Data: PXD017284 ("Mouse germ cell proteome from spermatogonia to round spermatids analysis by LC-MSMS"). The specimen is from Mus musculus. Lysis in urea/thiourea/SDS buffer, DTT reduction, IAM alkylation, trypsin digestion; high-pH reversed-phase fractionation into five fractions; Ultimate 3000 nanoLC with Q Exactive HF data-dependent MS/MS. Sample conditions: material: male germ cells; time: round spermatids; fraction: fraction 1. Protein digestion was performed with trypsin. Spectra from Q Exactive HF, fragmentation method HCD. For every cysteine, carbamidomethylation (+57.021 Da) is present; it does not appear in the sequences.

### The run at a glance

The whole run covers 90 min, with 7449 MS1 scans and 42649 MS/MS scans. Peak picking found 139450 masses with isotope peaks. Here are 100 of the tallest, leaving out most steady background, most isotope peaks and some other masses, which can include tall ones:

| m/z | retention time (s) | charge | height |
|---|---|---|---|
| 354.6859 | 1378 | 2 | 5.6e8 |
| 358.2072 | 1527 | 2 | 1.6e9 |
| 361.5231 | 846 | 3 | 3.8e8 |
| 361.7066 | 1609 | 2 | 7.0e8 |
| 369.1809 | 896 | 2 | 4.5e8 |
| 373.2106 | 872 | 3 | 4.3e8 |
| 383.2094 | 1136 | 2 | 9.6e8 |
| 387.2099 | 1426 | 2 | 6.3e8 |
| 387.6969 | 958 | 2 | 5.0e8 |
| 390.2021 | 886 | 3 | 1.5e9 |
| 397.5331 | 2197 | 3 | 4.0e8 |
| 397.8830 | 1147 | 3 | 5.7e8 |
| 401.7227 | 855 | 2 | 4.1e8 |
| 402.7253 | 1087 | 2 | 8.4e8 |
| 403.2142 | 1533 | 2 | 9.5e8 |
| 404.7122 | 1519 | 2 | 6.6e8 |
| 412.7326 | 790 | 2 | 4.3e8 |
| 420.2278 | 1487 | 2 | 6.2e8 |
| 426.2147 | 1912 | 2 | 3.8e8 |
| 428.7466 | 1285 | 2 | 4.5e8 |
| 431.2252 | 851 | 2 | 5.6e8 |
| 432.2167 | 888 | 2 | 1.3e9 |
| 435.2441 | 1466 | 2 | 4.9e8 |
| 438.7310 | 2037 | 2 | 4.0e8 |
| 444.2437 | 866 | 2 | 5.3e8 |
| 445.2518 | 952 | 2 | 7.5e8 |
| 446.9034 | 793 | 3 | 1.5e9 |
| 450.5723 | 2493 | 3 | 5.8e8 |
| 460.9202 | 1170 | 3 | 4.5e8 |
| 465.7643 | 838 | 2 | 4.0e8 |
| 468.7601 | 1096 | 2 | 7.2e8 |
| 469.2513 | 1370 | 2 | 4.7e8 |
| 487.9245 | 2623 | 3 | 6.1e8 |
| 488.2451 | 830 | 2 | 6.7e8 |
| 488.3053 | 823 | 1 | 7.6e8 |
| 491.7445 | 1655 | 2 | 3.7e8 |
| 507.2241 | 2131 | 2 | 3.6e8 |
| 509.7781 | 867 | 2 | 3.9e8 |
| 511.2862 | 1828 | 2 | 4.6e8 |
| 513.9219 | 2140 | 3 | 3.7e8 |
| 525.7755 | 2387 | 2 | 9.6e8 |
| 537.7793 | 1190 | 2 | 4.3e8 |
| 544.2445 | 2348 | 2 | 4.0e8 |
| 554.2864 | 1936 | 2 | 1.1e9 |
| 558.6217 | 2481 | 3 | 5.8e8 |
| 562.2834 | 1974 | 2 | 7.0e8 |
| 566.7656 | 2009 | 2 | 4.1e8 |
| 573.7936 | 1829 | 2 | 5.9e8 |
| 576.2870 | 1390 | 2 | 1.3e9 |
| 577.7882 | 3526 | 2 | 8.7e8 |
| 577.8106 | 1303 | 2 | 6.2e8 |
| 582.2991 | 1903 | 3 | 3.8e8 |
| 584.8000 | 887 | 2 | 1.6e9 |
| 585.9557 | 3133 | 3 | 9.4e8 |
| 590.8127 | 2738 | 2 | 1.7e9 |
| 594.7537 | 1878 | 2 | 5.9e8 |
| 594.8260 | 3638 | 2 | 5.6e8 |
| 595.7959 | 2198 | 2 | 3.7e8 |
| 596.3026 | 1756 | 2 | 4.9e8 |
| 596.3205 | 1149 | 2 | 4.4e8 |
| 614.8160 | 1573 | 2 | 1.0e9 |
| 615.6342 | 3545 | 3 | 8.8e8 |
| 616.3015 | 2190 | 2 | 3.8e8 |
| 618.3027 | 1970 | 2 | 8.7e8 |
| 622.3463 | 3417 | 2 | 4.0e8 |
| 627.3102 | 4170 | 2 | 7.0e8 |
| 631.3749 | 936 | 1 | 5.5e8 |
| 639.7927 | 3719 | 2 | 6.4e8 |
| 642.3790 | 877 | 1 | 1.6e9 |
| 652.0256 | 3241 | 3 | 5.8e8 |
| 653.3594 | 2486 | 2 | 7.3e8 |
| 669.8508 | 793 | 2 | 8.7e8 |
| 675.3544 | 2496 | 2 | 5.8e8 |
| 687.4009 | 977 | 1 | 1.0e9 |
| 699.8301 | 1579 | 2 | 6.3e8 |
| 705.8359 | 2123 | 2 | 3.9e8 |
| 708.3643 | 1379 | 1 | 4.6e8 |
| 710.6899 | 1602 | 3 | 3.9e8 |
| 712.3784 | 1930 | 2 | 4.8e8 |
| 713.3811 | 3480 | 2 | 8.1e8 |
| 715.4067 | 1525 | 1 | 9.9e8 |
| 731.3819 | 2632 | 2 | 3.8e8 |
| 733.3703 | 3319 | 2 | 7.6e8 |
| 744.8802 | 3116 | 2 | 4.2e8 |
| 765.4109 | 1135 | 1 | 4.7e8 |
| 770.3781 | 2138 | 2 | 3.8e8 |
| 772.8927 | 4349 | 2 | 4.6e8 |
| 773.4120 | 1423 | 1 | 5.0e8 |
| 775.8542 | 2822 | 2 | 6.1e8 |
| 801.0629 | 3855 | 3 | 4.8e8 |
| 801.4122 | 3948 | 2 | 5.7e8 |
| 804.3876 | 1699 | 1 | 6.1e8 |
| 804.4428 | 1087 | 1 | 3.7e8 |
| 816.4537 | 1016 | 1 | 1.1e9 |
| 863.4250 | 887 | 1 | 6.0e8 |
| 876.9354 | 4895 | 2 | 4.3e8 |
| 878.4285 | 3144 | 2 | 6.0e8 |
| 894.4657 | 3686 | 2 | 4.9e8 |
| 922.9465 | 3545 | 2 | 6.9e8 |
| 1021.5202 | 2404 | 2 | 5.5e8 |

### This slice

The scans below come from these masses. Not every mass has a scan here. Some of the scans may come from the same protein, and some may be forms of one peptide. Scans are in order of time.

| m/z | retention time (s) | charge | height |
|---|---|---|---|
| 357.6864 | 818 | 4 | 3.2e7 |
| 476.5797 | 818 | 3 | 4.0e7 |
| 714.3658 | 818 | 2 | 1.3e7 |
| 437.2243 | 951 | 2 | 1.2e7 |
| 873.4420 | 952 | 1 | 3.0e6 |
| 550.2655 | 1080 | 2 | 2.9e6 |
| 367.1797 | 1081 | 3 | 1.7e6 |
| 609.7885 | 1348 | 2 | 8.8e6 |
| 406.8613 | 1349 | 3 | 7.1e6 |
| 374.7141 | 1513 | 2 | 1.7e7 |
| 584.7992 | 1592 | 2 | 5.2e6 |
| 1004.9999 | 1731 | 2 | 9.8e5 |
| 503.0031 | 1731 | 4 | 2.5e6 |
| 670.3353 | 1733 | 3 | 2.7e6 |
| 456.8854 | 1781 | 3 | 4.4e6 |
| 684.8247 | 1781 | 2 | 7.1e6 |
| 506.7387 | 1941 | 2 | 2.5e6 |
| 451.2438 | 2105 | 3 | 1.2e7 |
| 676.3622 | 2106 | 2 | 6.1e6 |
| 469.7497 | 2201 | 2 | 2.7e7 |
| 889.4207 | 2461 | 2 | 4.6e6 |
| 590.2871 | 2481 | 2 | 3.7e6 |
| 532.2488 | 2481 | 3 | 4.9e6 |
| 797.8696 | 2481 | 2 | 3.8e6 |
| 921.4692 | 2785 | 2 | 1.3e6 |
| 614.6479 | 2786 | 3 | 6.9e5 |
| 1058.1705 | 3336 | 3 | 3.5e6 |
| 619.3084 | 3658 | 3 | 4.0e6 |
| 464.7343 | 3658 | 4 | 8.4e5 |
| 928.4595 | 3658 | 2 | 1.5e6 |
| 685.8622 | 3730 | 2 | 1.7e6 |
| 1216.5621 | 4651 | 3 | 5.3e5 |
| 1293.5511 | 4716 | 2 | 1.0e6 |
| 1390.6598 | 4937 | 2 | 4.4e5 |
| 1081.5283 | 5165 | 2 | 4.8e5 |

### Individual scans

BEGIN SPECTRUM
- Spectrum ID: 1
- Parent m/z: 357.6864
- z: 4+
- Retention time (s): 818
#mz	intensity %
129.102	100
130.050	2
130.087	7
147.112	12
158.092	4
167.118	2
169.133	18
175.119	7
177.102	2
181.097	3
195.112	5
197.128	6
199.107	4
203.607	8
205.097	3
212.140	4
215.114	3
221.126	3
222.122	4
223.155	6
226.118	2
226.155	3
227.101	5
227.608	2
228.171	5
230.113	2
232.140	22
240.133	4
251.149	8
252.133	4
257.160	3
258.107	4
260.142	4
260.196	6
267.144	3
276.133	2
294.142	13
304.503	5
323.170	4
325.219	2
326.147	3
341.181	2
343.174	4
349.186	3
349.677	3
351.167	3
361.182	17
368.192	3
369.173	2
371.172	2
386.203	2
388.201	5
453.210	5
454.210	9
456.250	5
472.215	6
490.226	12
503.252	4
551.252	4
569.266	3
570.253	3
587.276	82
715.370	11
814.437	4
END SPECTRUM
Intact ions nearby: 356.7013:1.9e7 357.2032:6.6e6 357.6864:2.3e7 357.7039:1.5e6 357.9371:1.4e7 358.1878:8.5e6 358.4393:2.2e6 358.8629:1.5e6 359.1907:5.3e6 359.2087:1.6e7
Rank 1: MKQEPVKPEEGR
Estimated confidence: 99%
From: Transforming protein RhoA (Rhoa, Q9QUI0)
Peak assignments:
587.276 y5
232.140 y2
169.133 internal PV-CO
361.182 y3
294.142 y5++
490.226 y4
715.370 y6
175.119 y1
197.128 internal PV
472.215 y4-H2O
228.171 internal VK
456.250 y8++
304.503 y8+++
227.101 internal EP
388.201 b3
814.437 y7
158.092 y1-NH3
260.142 b2
199.107 internal EP-CO
343.174 y3-H2O
258.107 internal QE
569.266 y5-H2O
257.160 internal KQ
570.253 y5-NH3
349.677 y6-NH3++
215.114 y2-NH3
181.097 y3++
226.155 internal KP
349.186 y6-H2O++
368.192 internal KQE-H2O
371.172 b3-NH3
230.113 internal QE-CO
386.203 internal KQE

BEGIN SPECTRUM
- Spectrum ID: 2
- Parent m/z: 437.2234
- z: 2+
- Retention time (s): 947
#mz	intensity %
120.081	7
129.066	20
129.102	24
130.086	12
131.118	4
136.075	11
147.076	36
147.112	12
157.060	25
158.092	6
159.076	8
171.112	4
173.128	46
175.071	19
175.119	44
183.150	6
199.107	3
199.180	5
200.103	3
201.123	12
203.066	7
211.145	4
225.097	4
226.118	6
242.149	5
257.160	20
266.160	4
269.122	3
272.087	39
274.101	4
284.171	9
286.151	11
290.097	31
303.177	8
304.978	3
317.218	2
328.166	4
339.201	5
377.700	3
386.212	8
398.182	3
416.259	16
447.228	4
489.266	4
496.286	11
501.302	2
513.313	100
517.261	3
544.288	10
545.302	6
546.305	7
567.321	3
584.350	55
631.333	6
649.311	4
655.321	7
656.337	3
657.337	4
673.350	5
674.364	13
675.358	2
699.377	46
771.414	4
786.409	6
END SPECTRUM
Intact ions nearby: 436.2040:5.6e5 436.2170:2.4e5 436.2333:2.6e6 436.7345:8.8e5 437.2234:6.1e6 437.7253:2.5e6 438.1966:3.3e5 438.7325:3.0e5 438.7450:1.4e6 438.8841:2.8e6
Rank 1: SSDAPLQR
Estimated confidence: 99%
From: Mediator of RNA polymerase II transcription subunit 29 (Med29, Q9DB91)
Peak assignments:
513.313 y4
584.350 y5
699.377 y6
175.119 y1
272.087 b3-H2O
147.076 a2
290.097 b3
157.060 b2-H2O
257.160 y4++
175.071 b2
416.259 y3
496.286 y4-NH3
286.151 y2-NH3
303.177 y2
203.066 internal SD
786.409 y7
158.092 y1-NH3
183.150 internal PL-CO
339.201 internal PLQ
242.149 internal LQ
274.101 internal SDA
211.145 internal PL
567.321 y5-NH3

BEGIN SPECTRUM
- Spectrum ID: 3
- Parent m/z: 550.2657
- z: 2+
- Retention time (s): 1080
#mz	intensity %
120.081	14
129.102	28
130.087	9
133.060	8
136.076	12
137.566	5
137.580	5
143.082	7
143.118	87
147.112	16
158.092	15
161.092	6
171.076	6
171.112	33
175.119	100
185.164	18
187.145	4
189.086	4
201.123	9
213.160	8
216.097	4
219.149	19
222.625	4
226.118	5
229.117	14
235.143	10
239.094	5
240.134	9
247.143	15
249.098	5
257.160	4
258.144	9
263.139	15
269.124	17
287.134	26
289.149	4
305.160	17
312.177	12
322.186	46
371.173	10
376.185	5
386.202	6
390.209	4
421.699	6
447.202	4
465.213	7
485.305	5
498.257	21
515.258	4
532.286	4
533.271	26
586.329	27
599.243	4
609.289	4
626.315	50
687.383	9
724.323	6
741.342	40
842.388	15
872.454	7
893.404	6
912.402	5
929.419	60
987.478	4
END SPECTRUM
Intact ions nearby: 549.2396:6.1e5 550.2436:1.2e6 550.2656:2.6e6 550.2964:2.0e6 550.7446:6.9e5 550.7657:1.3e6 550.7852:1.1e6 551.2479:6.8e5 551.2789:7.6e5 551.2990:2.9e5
Rank 1: AVSTN(+0.98)QWHR
Estimated confidence: 99%
From: SEC23-interacting protein (Sec23ip, Q6NZC7)
Peak assignments:
175.119 y1
143.118 a2
929.419 y7
626.315 y4
741.342 y5
171.112 b2
498.257 y3
158.092 y1-NH3
842.388 y6
312.177 y2
371.173 y5++
258.144 b3
240.134 b3-H2O
465.213 y7++
171.076 internal ST-H2O
161.092 internal ST-CO
421.699 y6++
189.086 internal ST
609.289 y4-NH3

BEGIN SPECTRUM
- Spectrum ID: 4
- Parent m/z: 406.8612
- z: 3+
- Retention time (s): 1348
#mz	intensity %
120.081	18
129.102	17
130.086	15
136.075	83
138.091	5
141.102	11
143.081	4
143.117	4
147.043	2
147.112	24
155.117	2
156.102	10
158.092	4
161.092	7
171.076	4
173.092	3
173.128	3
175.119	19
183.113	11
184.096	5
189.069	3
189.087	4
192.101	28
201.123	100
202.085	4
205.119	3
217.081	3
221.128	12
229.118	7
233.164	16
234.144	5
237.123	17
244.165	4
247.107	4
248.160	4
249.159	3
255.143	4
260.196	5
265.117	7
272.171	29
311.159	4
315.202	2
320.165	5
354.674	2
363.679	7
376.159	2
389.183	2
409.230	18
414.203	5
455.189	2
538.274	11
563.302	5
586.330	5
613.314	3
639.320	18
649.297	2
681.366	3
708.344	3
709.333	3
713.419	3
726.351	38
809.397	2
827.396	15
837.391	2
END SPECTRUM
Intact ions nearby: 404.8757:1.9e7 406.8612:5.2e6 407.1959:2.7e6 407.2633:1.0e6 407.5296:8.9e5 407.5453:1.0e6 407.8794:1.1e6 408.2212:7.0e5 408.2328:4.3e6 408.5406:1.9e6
Rank 1: DLYTSTEHPR
Estimated confidence: 99%
From: Cytoplasmic dynein 2 intermediate chain 1 (Dync2i1, Q8C761)
Peak assignments:
201.123 a2
136.075 imm Y
726.351 y6
272.171 y2
175.119 y1
639.320 y5
409.230 y3
237.123 internal YT-CO
827.396 y7
538.274 y4
161.092 internal TS-CO
265.117 internal YT
363.679 y6++
229.118 b2
414.203 y7++
320.165 y5++
189.087 internal TS
247.107 internal YT-H2O
171.076 internal TS-H2O
311.159 y5-H2O++
255.143 y2-NH3
158.092 y1-NH3
205.119 y3++
708.344 y6-H2O
354.674 y6-H2O++
455.189 internal STEH

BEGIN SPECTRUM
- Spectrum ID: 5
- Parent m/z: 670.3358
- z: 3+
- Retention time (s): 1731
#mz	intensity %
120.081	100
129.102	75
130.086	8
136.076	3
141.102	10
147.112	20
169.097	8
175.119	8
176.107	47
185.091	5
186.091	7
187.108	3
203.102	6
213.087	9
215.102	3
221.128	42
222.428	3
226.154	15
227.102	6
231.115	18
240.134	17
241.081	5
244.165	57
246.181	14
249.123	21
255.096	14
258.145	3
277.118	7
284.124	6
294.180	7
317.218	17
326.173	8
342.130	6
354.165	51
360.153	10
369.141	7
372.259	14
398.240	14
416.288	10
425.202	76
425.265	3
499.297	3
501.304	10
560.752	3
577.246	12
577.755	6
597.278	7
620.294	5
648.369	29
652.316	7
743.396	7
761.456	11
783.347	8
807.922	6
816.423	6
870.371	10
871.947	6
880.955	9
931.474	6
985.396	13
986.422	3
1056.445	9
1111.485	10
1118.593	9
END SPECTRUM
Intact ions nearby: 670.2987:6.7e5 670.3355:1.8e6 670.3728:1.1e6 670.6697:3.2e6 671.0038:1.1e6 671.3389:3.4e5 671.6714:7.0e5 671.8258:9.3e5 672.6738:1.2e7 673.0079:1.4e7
Rank 1: FTEEQQKDNQIFEKPK
Estimated confidence: 99%
From: Outer dynein arm-docking complex subunit 2 (Odad2, B2RY50)
Peak assignments:
120.081 imm F
129.102 y1-H2O
244.165 y2
221.128 a2
648.369 y5
249.123 b2
147.112 y1
231.115 b2-H2O
240.134 internal EK-H2O
226.154 y2-H2O
372.259 y3
761.456 y6
360.153 b3-H2O
501.304 y4
1118.593 y9
880.955 y14++
130.086 y1-NH3
277.118 internal FE
743.396 y12-NH3++
931.474 y15++
816.423 y13++
807.922 y13-NH3++
871.947 y14-H2O++
560.752 b9++
258.145 internal EK

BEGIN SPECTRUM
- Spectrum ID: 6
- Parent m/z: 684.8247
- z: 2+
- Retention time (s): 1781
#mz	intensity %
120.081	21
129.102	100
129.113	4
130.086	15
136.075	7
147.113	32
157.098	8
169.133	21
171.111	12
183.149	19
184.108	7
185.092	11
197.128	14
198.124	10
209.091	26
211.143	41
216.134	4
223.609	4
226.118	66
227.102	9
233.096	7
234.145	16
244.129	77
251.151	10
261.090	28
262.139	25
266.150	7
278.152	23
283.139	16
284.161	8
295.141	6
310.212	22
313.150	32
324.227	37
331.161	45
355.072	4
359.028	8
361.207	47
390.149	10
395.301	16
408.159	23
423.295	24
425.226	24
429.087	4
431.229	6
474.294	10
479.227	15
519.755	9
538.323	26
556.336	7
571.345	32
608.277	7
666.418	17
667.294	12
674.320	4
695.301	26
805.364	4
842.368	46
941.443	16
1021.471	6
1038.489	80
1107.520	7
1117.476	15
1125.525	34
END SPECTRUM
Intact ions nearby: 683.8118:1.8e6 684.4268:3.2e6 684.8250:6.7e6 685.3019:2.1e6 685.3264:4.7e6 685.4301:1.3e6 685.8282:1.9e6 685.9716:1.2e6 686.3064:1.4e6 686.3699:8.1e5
Rank 1: DKSPVFSENMSK
Estimated confidence: 99%
From: Outer dynein arm-docking complex subunit 2 (Odad2, B2RY50)
Peak assignments:
129.102 y1-H2O
1038.489 y9
244.129 b2
226.118 b2-H2O
842.368 y7
331.161 b3
1125.525 y10
147.113 y1
313.150 b3-H2O
695.301 y6
169.133 internal PV-CO
120.081 imm F
941.443 y8
234.145 y2
479.227 y4
130.086 y1-NH3
197.128 internal PV
185.092 internal SP
519.755 y9++
227.102 b2-NH3
284.161 internal SPV
157.098 internal SP-CO
608.277 y5
1107.520 y10-H2O
266.150 internal SPV-H2O
431.229 internal SPVF
1021.471 y9-NH3
216.134 a2

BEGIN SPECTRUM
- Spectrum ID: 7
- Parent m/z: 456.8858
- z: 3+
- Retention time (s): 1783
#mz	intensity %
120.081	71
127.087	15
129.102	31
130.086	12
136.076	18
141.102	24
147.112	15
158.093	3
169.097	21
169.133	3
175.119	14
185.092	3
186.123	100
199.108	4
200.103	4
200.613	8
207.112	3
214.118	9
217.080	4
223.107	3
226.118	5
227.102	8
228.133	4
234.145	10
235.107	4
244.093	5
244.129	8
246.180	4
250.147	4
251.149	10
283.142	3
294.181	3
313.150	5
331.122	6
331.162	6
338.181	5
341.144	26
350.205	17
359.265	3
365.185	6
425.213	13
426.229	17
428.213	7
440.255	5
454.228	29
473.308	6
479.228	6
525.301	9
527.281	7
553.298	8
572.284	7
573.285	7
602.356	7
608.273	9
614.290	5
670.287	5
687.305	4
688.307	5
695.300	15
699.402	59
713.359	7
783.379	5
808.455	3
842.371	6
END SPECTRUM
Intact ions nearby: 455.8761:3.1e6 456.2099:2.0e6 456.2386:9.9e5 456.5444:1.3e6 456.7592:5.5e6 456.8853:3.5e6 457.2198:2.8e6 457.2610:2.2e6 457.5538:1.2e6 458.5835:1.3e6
The same neutral mass as scan 6, in a different charge state and at about the same time. Shared peaks include that scan's b2, b3, y1, y2, y4, y5, y6 and y7.
Rank 1: DKSPVFSENMSK
Estimated confidence: 99%
From: Outer dynein arm-docking complex subunit 2 (Odad2, B2RY50)
Peak assignments:
120.081 imm F
129.102 y1-H2O
147.112 y1
695.300 y6
130.086 y1-NH3
234.145 y2
608.273 y5
227.102 b2-NH3
244.129 b2
428.213 b4
527.281 b5
842.371 y7
479.228 y4
331.122 internal SEN
365.185 y3
331.162 b3
226.118 b2-H2O
313.150 b3-H2O

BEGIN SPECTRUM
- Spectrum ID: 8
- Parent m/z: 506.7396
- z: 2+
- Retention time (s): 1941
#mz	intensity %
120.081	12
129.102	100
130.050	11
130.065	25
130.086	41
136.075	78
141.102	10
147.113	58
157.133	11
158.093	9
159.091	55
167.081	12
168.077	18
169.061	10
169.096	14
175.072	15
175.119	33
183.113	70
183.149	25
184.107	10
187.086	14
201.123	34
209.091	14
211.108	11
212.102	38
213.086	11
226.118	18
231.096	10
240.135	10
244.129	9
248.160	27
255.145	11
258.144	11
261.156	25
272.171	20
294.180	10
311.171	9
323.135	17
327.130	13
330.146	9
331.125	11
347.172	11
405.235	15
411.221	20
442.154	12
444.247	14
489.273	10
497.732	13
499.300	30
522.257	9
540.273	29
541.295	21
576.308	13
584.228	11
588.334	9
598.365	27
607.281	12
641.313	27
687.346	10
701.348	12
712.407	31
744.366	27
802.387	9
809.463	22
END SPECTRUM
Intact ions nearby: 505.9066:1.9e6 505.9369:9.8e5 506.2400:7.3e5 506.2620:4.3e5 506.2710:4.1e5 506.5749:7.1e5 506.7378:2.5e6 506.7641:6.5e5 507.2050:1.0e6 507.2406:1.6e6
Rank 1: QGWTEYTK
Estimated confidence: 99%
From: Cytoplasmic dynein 2 intermediate chain 1 (Dync2i1, Q8C761)
Peak assignments:
129.102 y1-H2O
136.075 imm Y
147.113 y1
159.091 imm W
130.086 y1-NH3
248.160 y2
641.313 y5
411.221 y3
168.077 b2-H2O
497.732 prec-H2O++
169.061 b2-NH3
522.257 y4-H2O
158.093 a2

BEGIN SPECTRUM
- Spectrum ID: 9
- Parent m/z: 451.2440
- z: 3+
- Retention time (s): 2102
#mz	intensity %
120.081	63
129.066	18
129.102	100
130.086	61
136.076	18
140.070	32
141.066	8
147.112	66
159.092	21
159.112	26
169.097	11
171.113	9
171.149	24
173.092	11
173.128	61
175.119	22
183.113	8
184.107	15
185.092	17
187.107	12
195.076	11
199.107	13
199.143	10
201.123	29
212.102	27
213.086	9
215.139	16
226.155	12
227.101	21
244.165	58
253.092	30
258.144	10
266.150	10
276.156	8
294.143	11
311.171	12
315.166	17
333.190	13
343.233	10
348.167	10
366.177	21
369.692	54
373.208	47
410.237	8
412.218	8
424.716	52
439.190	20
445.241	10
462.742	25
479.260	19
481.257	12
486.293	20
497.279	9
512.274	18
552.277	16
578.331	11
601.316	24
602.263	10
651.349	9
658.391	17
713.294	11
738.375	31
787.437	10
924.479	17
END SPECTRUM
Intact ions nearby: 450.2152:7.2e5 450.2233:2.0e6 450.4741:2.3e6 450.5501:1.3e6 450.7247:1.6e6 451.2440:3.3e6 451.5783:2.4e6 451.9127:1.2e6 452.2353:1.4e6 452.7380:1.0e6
Rank 1: QTVVSVHDLPEK
Estimated confidence: 99%
From: Cytoplasmic dynein 2 intermediate chain 1 (Dync2i1, Q8C761)
Peak assignments:
129.102 y1-H2O
147.112 y1
130.086 y1-NH3
369.692 y6++
424.716 b8-H2O++
373.208 y3
738.375 y6
212.102 b2-H2O
462.742 y8++
601.316 y5
366.177 internal HDL
486.293 y4
439.190 internal SVHD
512.274 y9++
924.479 y8
481.257 b9-H2O++
187.107 y3++
311.171 b3-H2O
445.241 prec-H2O+++
258.144 y2-H2O
497.279 b5-H2O
213.086 b2-NH3
276.156 y2
410.237 b4-H2O

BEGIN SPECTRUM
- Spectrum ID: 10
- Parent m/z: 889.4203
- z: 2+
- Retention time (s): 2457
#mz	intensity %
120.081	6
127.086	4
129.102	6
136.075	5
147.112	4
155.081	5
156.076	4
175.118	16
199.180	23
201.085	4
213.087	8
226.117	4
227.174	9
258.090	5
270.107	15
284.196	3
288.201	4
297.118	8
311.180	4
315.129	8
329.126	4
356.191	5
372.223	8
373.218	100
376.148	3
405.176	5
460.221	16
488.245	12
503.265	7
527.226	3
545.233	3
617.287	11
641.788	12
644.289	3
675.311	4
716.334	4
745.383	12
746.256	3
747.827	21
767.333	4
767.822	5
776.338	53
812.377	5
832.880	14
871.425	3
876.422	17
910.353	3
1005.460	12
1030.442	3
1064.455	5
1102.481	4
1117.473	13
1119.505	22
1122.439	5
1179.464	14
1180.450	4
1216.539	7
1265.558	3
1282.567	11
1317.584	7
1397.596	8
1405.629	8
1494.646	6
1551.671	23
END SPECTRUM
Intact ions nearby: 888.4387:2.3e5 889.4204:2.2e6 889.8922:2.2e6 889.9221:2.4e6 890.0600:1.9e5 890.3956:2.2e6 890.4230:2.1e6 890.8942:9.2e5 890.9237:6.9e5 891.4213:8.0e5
Rank 1: ILGPDYNEMKEDPTR
Estimated confidence: 99%
From: Outer dynein arm-docking complex subunit 2 (Odad2, B2RY50)
Peak assignments:
373.218 y3
776.338 y13++
1551.671 y13
199.180 a2
1119.505 y9
747.827 y12++
876.422 y7
175.118 y1
270.107 internal GPD
832.880 y14++
745.383 y6
641.788 y10++
488.245 y4
1005.460 y8
617.287 y5
1282.567 y10
227.174 b2
1405.629 b12
213.087 internal PD
1397.596 y11
1494.646 y12
356.191 y3-NH3
767.822 y13-NH3++
136.075 imm Y
155.081 internal GP
127.086 internal GP-CO
767.333 y13-H2O++
1102.481 y9-NH3
284.196 b3
376.148 internal PDY
Probably mixed in: EANFTVSSMHGDMPQK (2+, m/z 889.89): y1 147.112, b2 201.085, b3 315.129, y3 372.223, y4 503.265, y6 675.311, y9 1030.442, y10 1117.473, y11 1216.539, y12 1317.584

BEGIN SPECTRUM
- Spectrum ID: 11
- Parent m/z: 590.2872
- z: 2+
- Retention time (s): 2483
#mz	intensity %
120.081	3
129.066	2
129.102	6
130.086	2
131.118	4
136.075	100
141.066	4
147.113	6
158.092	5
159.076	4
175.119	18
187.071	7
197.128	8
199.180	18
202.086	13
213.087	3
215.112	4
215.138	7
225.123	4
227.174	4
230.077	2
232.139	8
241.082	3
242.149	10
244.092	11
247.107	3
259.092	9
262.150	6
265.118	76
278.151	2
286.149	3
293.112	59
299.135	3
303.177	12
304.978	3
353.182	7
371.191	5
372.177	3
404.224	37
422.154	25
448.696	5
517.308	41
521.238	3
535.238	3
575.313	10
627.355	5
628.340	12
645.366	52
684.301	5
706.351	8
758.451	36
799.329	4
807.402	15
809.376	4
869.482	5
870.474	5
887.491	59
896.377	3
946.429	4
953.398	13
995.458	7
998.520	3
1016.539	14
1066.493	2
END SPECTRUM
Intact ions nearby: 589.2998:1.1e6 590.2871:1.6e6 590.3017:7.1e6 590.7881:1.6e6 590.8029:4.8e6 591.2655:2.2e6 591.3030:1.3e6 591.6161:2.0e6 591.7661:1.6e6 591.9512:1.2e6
Compared with scan 10, the neutral mass is about 598.27 Da lighter. Recurring here: scan 10's b2. Moved by the same mass: scan 10's y6 to 147.113 (y1 here), y7 to 278.151 (y2 here), y9 to 521.238 (y4 here), y10 to 684.301 (y5 here), y11 to 799.329 (y6 here).
Rank 1: ILGPDYNEMK
Estimated confidence: 99%
From: Outer dynein arm-docking complex subunit 2 (Odad2, B2RY50)
Peak assignments:
136.075 imm Y
199.180 a2
953.398 y8
147.113 y1
129.102 y1-H2O
448.696 y7++
684.301 y5
227.174 b2
799.329 y6
896.377 y7
521.238 y4
1066.493 y9
278.151 y2
130.086 y1-NH3
Probably mixed in: YEELQITAGR (2+, m/z 590.30): y1 175.119, y2 232.139, b2 293.112, y3 303.177, y4 404.224, b3 422.154, y5 517.308, b4 535.238, y6 645.366, y7 758.451, y8 887.491, y9 1016.539

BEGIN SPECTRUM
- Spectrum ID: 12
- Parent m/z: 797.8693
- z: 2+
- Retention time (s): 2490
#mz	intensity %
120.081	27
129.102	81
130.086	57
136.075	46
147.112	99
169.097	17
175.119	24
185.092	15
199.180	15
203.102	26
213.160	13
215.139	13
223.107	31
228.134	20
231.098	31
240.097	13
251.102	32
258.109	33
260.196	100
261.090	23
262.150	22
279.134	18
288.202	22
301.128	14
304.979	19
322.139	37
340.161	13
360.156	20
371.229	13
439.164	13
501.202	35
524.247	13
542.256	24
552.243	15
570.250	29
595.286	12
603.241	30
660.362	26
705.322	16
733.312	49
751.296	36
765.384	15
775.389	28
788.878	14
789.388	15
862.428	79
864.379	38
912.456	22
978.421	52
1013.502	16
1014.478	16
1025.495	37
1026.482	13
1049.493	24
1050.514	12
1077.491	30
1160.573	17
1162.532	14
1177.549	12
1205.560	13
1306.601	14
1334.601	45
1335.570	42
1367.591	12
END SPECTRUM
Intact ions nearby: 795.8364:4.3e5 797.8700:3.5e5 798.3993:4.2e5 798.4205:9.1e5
Rank 1: TETTHYPENFDLK
Estimated confidence: 99%
From: DNA topoisomerase 3-beta-1 (Top3b, Q9Z321)
Peak assignments:
260.196 y2
147.112 y1
129.102 y1-H2O
862.428 y7
130.086 y1-NH3
733.312 b6
136.075 imm Y
1025.495 y8
231.098 b2
603.241 internal PENFD
570.250 b5
120.081 imm F
203.102 a2
542.256 a5
705.322 a6
765.384 y6
552.243 b5-H2O
1162.532 y9
788.878 prec-H2O++
340.161 internal TTH
Probably mixed in: RDNDSYINVQEIK (2+, m/z 797.39): b4 501.202, b6 751.296, b7 864.379, b8 978.421, b9 1077.491, b10 1205.560, b11 1334.601

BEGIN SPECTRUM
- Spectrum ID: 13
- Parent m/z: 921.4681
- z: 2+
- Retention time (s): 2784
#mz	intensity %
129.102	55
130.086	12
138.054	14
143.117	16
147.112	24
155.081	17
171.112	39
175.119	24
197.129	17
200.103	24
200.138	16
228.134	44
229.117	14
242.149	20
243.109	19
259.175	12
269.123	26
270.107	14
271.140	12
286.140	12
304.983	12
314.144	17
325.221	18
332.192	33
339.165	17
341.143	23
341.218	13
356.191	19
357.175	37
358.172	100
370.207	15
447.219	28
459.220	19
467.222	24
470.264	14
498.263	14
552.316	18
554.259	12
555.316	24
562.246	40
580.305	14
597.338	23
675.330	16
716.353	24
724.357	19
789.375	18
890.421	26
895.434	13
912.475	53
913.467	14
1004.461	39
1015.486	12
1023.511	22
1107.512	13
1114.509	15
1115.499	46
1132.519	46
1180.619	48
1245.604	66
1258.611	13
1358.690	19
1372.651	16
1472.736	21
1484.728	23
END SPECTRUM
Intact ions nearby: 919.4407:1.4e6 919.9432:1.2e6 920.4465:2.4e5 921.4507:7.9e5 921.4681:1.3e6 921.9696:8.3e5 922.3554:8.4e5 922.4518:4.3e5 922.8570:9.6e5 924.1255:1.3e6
Rank 1: VAAQNLIQNTNIDN(+0.98)GQK
Estimated confidence: 99%
From: Mediator of RNA polymerase II transcription subunit 29 (Med29, Q9DB91)
Peak assignments:
1245.604 y11
129.102 y1-H2O
1115.499 y10-NH3
1132.519 y10
228.134 internal NL
562.246 y5
1004.461 y9
171.112 b2
332.192 y3
447.219 y4
890.421 y8
147.112 y1
200.103 internal AQ
467.222 b5-NH3
597.338 b6
1472.736 y13
242.149 b3
243.109 internal QN
1358.690 y12
356.191 internal QNL
789.375 y7
314.144 internal AQN
143.117 a2
675.330 y6
200.138 internal NL-CO
1114.509 y10-H2O
370.207 b4
580.305 b6-NH3
229.117 internal ID
341.218 internal NLI
271.140 internal AAQ
130.086 y1-NH3

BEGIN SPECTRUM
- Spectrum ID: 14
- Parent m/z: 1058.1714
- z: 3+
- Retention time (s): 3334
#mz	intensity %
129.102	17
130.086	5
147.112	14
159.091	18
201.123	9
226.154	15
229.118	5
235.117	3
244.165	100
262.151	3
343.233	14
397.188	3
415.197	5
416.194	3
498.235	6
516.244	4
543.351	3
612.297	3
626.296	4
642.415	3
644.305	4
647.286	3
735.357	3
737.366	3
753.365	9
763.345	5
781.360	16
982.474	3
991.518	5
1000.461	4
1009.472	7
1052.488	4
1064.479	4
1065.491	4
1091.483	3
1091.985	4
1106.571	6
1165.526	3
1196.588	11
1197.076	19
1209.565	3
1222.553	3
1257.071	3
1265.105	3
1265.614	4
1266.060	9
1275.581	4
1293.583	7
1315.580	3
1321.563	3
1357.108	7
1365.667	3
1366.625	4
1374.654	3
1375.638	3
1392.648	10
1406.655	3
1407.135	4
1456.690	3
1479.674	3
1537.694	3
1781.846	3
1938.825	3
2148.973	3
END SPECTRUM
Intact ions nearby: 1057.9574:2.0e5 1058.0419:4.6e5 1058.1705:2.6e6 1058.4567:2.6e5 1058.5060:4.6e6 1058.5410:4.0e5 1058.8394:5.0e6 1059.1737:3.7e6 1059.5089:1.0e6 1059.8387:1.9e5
Rank 1: EVWTQHPGEGTAVSGGSEEKDFSDVTVVPK
Estimated confidence: 99%
From: Cytoplasmic dynein 2 intermediate chain 1 (Dync2i1, Q8C761)
Peak assignments:
244.165 y2
159.091 imm W
129.102 y1-H2O
781.360 b6
226.154 y2-H2O
147.112 y1
343.233 y3
1196.588 y24++
1392.648 b13
201.123 a2
753.365 a6
1266.060 b24++
1357.108 b26-H2O++
1293.583 b12
1106.571 y10
498.235 b4-H2O
415.197 b3
763.345 b6-H2O
130.086 y1-NH3
229.118 b2
1265.614 y25++ isotope
626.296 b5-H2O
516.244 b4
1065.491 b9 isotope
1052.488 prec-NH3+++
1091.985 b21++ isotope
1275.581 b12-H2O
1407.135 b27-NH3++
644.305 b5
1064.479 b9
416.194 internal WTQ
1374.654 b13-H2O
642.415 y6
1479.674 b14
397.188 b3-H2O
1938.825 b19
1222.553 b11
543.351 y5
1315.580 b25++
1375.638 b13-NH3
1091.483 b21++
235.117 internal HP
1265.105 y25++

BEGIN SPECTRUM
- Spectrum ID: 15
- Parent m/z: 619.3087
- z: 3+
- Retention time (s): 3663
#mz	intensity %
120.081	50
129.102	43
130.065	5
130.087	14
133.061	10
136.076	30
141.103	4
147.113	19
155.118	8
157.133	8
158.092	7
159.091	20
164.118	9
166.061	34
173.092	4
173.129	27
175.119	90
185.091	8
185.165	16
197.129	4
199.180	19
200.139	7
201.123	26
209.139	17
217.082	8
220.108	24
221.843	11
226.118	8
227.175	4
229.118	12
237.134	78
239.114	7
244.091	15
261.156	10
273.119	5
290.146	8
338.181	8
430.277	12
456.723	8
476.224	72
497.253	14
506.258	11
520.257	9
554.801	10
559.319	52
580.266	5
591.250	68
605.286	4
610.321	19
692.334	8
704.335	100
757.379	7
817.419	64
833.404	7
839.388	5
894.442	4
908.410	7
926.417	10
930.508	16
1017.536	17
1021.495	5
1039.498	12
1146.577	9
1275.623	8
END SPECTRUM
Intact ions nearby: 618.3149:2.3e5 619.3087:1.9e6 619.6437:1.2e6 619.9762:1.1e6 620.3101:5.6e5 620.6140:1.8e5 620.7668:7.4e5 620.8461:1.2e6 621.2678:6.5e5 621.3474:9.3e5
Rank 1: VHTDKEESLLLDWDR
Estimated confidence: 99%
From: DNA topoisomerase 3-beta-1 (Top3b, Q9Z321)
Peak assignments:
704.335 y5
175.119 y1
237.134 b2
476.224 y3
591.250 y4
817.419 y6
173.129 internal SL-CO
201.123 internal SL
159.091 imm W
199.180 internal LL-CO
1017.536 y8
209.139 a2
930.508 y7
229.118 internal LD
1039.498 b9
926.417 b8
1146.577 y9
520.257 b9++
290.146 y2
1275.623 y10
692.334 b6-H2O
338.181 b3
217.082 internal TD
239.114 internal HT
158.092 y1-NH3
908.410 b8-H2O
273.119 y2-NH3
1021.495 b9-H2O
839.388 b7
227.175 internal LL

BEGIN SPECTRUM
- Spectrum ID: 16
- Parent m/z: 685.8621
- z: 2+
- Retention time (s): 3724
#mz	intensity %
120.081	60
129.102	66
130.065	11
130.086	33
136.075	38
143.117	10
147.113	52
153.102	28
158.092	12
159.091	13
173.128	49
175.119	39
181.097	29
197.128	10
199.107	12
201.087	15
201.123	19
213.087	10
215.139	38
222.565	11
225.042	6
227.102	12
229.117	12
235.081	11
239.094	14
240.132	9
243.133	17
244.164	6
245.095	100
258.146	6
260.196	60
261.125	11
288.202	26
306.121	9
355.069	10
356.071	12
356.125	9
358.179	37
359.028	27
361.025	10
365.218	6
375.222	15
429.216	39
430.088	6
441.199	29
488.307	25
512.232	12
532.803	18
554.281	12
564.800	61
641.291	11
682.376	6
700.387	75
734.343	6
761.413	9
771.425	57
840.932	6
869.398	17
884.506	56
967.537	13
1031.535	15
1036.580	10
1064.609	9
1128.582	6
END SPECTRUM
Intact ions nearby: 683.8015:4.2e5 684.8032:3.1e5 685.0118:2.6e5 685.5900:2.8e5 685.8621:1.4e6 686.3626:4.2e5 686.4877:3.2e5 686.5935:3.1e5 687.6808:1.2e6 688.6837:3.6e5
Rank 1: LEPM(+15.99)IAPDLDLK
Estimated confidence: 99%
From: SEC23-interacting protein (Sec23ip, Q6NZC7)
Peak assignments:
700.387 y6
129.102 y1-H2O
564.800 y10++
260.196 y2
771.425 y7
884.506 y8
147.113 y1
429.216 internal PM(+15.99)IA
215.139 a2
358.179 internal PM(+15.99)I
130.086 y1-NH3
441.199 internal PDLD
488.307 y4
532.803 y10-CH4SO++
243.133 b2
1031.535 y9
375.222 y3
967.537 y9-CH4SO
554.281 internal PDLDL
641.291 internal PM(+15.99)IAPD
682.376 y6-H2O
1128.582 y10

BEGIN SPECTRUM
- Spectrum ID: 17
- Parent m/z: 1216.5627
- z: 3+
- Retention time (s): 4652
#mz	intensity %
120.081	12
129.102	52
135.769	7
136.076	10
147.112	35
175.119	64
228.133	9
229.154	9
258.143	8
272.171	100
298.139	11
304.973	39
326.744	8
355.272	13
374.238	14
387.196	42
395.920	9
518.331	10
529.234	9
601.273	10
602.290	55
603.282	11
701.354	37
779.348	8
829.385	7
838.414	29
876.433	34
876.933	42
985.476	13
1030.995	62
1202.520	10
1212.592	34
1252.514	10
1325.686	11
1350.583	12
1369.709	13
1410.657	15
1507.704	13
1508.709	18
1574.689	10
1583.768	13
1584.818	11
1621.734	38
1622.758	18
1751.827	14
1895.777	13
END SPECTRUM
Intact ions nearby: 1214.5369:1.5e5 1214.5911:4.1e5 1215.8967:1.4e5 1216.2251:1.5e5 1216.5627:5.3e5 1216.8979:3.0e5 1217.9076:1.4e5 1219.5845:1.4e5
Rank 1: KLIYGTVTEDNEDEDGDPAEELGGLFHVSQPDR at M+2
Estimated confidence: 80%
Also possible: KLIYGTVTEDN(+0.98)EDEDGDPAEELGGLFHVSQPDR at M+1 (5%)
From: BMS1 homolog, ribosome assembly protein (Yeast) (Bms1, Q6PGF5)
Peak assignments for the leading candidate:
175.119 y1
602.290 y5
876.933 y16++ isotope
387.196 y3
1621.734 b30-NH3++
701.354 y6
876.433 y16++
1212.592 y11
838.414 y7
1583.768 y14
985.476 y8
355.272 b3
120.081 imm F
298.139 internal PAE
1325.686 y12
136.076 imm Y
518.331 b4
228.133 internal LGG
258.143 internal GTV

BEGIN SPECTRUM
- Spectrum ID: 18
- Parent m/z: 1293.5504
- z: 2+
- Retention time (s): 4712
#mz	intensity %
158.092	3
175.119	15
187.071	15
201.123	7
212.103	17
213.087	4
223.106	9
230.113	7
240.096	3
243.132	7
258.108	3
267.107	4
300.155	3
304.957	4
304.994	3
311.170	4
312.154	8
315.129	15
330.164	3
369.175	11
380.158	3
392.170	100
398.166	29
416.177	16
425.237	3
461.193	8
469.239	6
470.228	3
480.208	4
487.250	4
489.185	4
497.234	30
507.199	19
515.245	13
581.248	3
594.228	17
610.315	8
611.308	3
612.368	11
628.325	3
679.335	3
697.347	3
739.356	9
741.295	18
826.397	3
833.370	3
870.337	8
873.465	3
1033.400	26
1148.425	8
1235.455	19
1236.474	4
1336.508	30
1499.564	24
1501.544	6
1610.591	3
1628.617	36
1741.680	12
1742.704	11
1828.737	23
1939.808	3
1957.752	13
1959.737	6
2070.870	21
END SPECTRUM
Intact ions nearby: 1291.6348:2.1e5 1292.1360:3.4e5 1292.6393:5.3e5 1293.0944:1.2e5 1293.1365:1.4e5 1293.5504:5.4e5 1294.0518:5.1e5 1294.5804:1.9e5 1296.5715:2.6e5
Rank 1: GEQTVLESIEYTSDYEFSN(+0.98)GCR at M+1
Estimated confidence: 80%
From: Outer dynein arm-docking complex subunit 2 (Odad2, B2RY50), if the peptide is right
Peak assignments:
392.170 y3
1628.617 y13
497.234 b5-H2O
1336.508 y11
398.166 b4-H2O
1033.400 y8
1499.564 y12
1828.737 y15
2070.870 y17
1235.455 y10
507.199 y4
741.295 y6
594.228 y5
212.103 internal QT-H2O
416.177 b4
315.129 b3
187.071 b2
175.119 y1
1957.752 y16
515.245 b5
1741.680 y14
739.356 b7-H2O
312.154 internal LES-H2O
610.315 b6-H2O
1148.425 y9
870.337 y7
230.113 internal QT
243.132 internal LE
201.123 internal TV
487.250 a5
489.185 y4-H2O
330.164 internal LES
628.325 b6
826.397 b8-H2O
258.108 internal EQ
611.308 b6-NH3
1610.591 y13-H2O
240.096 internal EQ-H2O
158.092 y1-NH3

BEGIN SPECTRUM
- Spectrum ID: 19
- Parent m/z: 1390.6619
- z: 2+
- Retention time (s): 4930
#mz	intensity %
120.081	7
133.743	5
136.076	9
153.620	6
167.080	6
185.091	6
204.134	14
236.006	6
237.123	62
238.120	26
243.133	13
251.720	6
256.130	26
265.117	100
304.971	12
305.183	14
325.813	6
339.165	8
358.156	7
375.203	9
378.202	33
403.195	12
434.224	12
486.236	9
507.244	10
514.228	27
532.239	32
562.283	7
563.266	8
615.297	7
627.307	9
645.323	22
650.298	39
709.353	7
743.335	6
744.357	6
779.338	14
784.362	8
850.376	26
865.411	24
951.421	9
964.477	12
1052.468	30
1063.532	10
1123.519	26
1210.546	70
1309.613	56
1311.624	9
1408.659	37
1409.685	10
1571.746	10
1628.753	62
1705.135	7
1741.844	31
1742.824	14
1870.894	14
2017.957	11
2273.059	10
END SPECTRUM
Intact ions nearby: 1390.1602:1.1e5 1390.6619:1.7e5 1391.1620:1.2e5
Rank 1: TYLEPSAFELGYVVSATTAESEETGK at M+1
Estimated confidence: 99%
From: Outer dynein arm-docking complex subunit 2 (Odad2, B2RY50)
Peak assignments:
265.117 b2
1210.546 y12
237.123 a2
1628.753 y16
1309.613 y13
650.298 y6
1408.659 y14
378.202 b3
532.239 internal PSAFE
1741.844 y17
1052.468 y10
256.130 internal PSA
850.376 y8
238.120 internal PSA-H2O
1123.519 y11
645.323 internal PSAFEL
204.134 y2
305.183 y3
779.338 y7
1870.894 y18
243.133 internal LE
434.224 y4
403.195 internal PSAF
2017.957 y19
507.244 b4
2273.059 y22
1571.746 y15
136.076 imm Y
951.421 y9
563.266 y5
120.081 imm F
744.357 b7-H2O
185.091 internal PS
167.080 internal PS-H2O

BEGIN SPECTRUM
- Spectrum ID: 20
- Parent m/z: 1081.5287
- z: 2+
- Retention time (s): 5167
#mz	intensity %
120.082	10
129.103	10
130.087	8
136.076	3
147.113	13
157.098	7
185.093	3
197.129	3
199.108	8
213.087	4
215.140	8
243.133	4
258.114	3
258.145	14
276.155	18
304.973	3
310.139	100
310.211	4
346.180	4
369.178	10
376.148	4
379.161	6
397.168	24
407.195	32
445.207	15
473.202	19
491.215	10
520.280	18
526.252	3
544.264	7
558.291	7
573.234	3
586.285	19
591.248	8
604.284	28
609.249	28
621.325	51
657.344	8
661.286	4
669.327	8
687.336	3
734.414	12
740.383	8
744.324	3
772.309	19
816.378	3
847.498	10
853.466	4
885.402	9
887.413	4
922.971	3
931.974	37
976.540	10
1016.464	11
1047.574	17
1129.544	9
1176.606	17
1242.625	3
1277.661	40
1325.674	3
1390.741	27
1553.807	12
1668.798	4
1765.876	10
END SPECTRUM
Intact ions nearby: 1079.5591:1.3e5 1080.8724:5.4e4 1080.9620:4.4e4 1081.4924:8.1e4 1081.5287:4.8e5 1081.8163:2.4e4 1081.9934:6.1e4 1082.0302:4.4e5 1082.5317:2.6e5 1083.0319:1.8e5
Rank 1: (-17.03)-QTSPPDYLTEAELITLMEK
Estimated confidence: 99%
From: DNA topoisomerase 3-beta-1 (Top3b, Q9Z321)
Peak assignments:
310.139 internal PPD
621.325 y5
1277.661 y11
931.974 y16++
407.195 y3
609.249 b6
1390.741 y12
397.168 b4
772.309 b7
586.285 internal PPDYL
473.202 internal PPDY
276.155 y2
520.280 y4
1047.574 y9
1176.606 y10
258.145 y2-H2O
147.113 y1
734.414 y6
1553.807 y13
1765.876 y15
129.103 y1-H2O
976.540 y8
847.498 y7
369.178 a4
885.402 b8
130.087 y1-NH3
215.140 internal LT
591.248 b6-H2O
379.161 b4-H2O
213.087 b2
376.148 internal PDY
346.180 internal TLM
243.133 internal EL
922.971 y16-H2O++
136.076 imm Y
185.093 a2
687.336 internal PPDYLT
197.129 internal LT-H2O

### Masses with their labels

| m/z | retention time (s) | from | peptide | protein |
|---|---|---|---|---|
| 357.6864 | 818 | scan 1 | MKQEPVKPEEGR | Rhoa |
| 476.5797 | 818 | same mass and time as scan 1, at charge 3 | MKQEPVKPEEGR | Rhoa |
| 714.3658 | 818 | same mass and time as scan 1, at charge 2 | MKQEPVKPEEGR | Rhoa |
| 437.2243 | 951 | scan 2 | SSDAPLQR | Med29 |
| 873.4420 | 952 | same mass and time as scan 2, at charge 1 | SSDAPLQR | Med29 |
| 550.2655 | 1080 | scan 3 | AVSTN(+0.98)QWHR | Sec23ip |
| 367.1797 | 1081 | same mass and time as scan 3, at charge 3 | AVSTN(+0.98)QWHR | Sec23ip |
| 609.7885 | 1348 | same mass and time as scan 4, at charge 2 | DLYTSTEHPR | Dync2i1 |
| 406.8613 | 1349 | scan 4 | DLYTSTEHPR | Dync2i1 |
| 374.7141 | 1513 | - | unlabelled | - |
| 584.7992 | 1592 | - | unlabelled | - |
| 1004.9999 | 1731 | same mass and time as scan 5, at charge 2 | FTEEQQKDNQIFEKPK | Odad2 |
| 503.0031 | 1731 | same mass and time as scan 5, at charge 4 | FTEEQQKDNQIFEKPK | Odad2 |
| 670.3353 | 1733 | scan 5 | FTEEQQKDNQIFEKPK | Odad2 |
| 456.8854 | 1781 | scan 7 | DKSPVFSENMSK | Odad2 |
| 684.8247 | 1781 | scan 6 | DKSPVFSENMSK | Odad2 |
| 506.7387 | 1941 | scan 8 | QGWTEYTK | Dync2i1 |
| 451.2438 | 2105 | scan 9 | QTVVSVHDLPEK | Dync2i1 |
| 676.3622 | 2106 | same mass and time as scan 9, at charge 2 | QTVVSVHDLPEK | Dync2i1 |
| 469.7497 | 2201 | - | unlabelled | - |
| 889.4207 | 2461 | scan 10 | ILGPDYNEMKEDPTR | Odad2 |
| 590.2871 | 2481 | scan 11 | ILGPDYNEMK | Odad2 |
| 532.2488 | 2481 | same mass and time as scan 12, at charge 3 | TETTHYPENFDLK | Top3b |
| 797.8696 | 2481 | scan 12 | TETTHYPENFDLK | Top3b |
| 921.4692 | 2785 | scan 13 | VAAQNLIQNTNIDN(+0.98)GQK | Med29 |
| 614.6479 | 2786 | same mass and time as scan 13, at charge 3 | VAAQNLIQNTNIDN(+0.98)GQK | Med29 |
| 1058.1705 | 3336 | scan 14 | EVWTQHPGEGTAVSGGSEEKDFSDVTVVPK | Dync2i1 |
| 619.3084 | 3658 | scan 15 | VHTDKEESLLLDWDR | Top3b |
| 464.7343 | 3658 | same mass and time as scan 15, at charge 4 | VHTDKEESLLLDWDR | Top3b |
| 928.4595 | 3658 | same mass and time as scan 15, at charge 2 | VHTDKEESLLLDWDR | Top3b |
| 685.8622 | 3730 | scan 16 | LEPM(+15.99)IAPDLDLK | Sec23ip |
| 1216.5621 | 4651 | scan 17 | KLIYGTVTEDNEDEDGDPAEELGGLFHVSQPDR at M+2 (uncertain) | Bms1 |
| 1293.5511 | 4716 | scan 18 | GEQTVLESIEYTSDYEFSN(+0.98)GCR at M+1 (uncertain) | Odad2, if the peptide is right |
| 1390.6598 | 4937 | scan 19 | TYLEPSAFELGYVVSATTAESEETGK at M+1 | Odad2 |
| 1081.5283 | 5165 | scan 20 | (-17.03)-QTSPPDYLTEAELITLMEK | Top3b |

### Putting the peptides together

- Scans 2 and 13: 2 peptides of Mediator of RNA polymerase II transcription subunit 29 (Med29, Q9DB91). These scans cover residues 76-100 of its 199 residues.
- Scans 3 and 16: 2 peptides of SEC23-interacting protein (Sec23ip, Q6NZC7). These scans cover residues 369-377 and 829-840 of its 998 residues.
- Scans 4, 8, 9 and 14: 4 peptides of Cytoplasmic dynein 2 intermediate chain 1 (Dync2i1, Q8C761). These scans cover residues 73-82, 384-391, 496-525 and 598-609 of its 999 residues.
- Scans 5, 6, 7, 10, 11 and 19: 5 peptides of Outer dynein arm-docking complex subunit 2 (Odad2, B2RY50). These scans cover residues 61-86, 136-150, 298-309 and 314-329 of its 1037 residues. Scan 18 may belong here too.
- Scans 12, 15 and 20: 3 peptides of DNA topoisomerase 3-beta-1 (Top3b, Q9Z321). These scans cover residues 247-261, 339-351 and 487-505 of its 862 residues.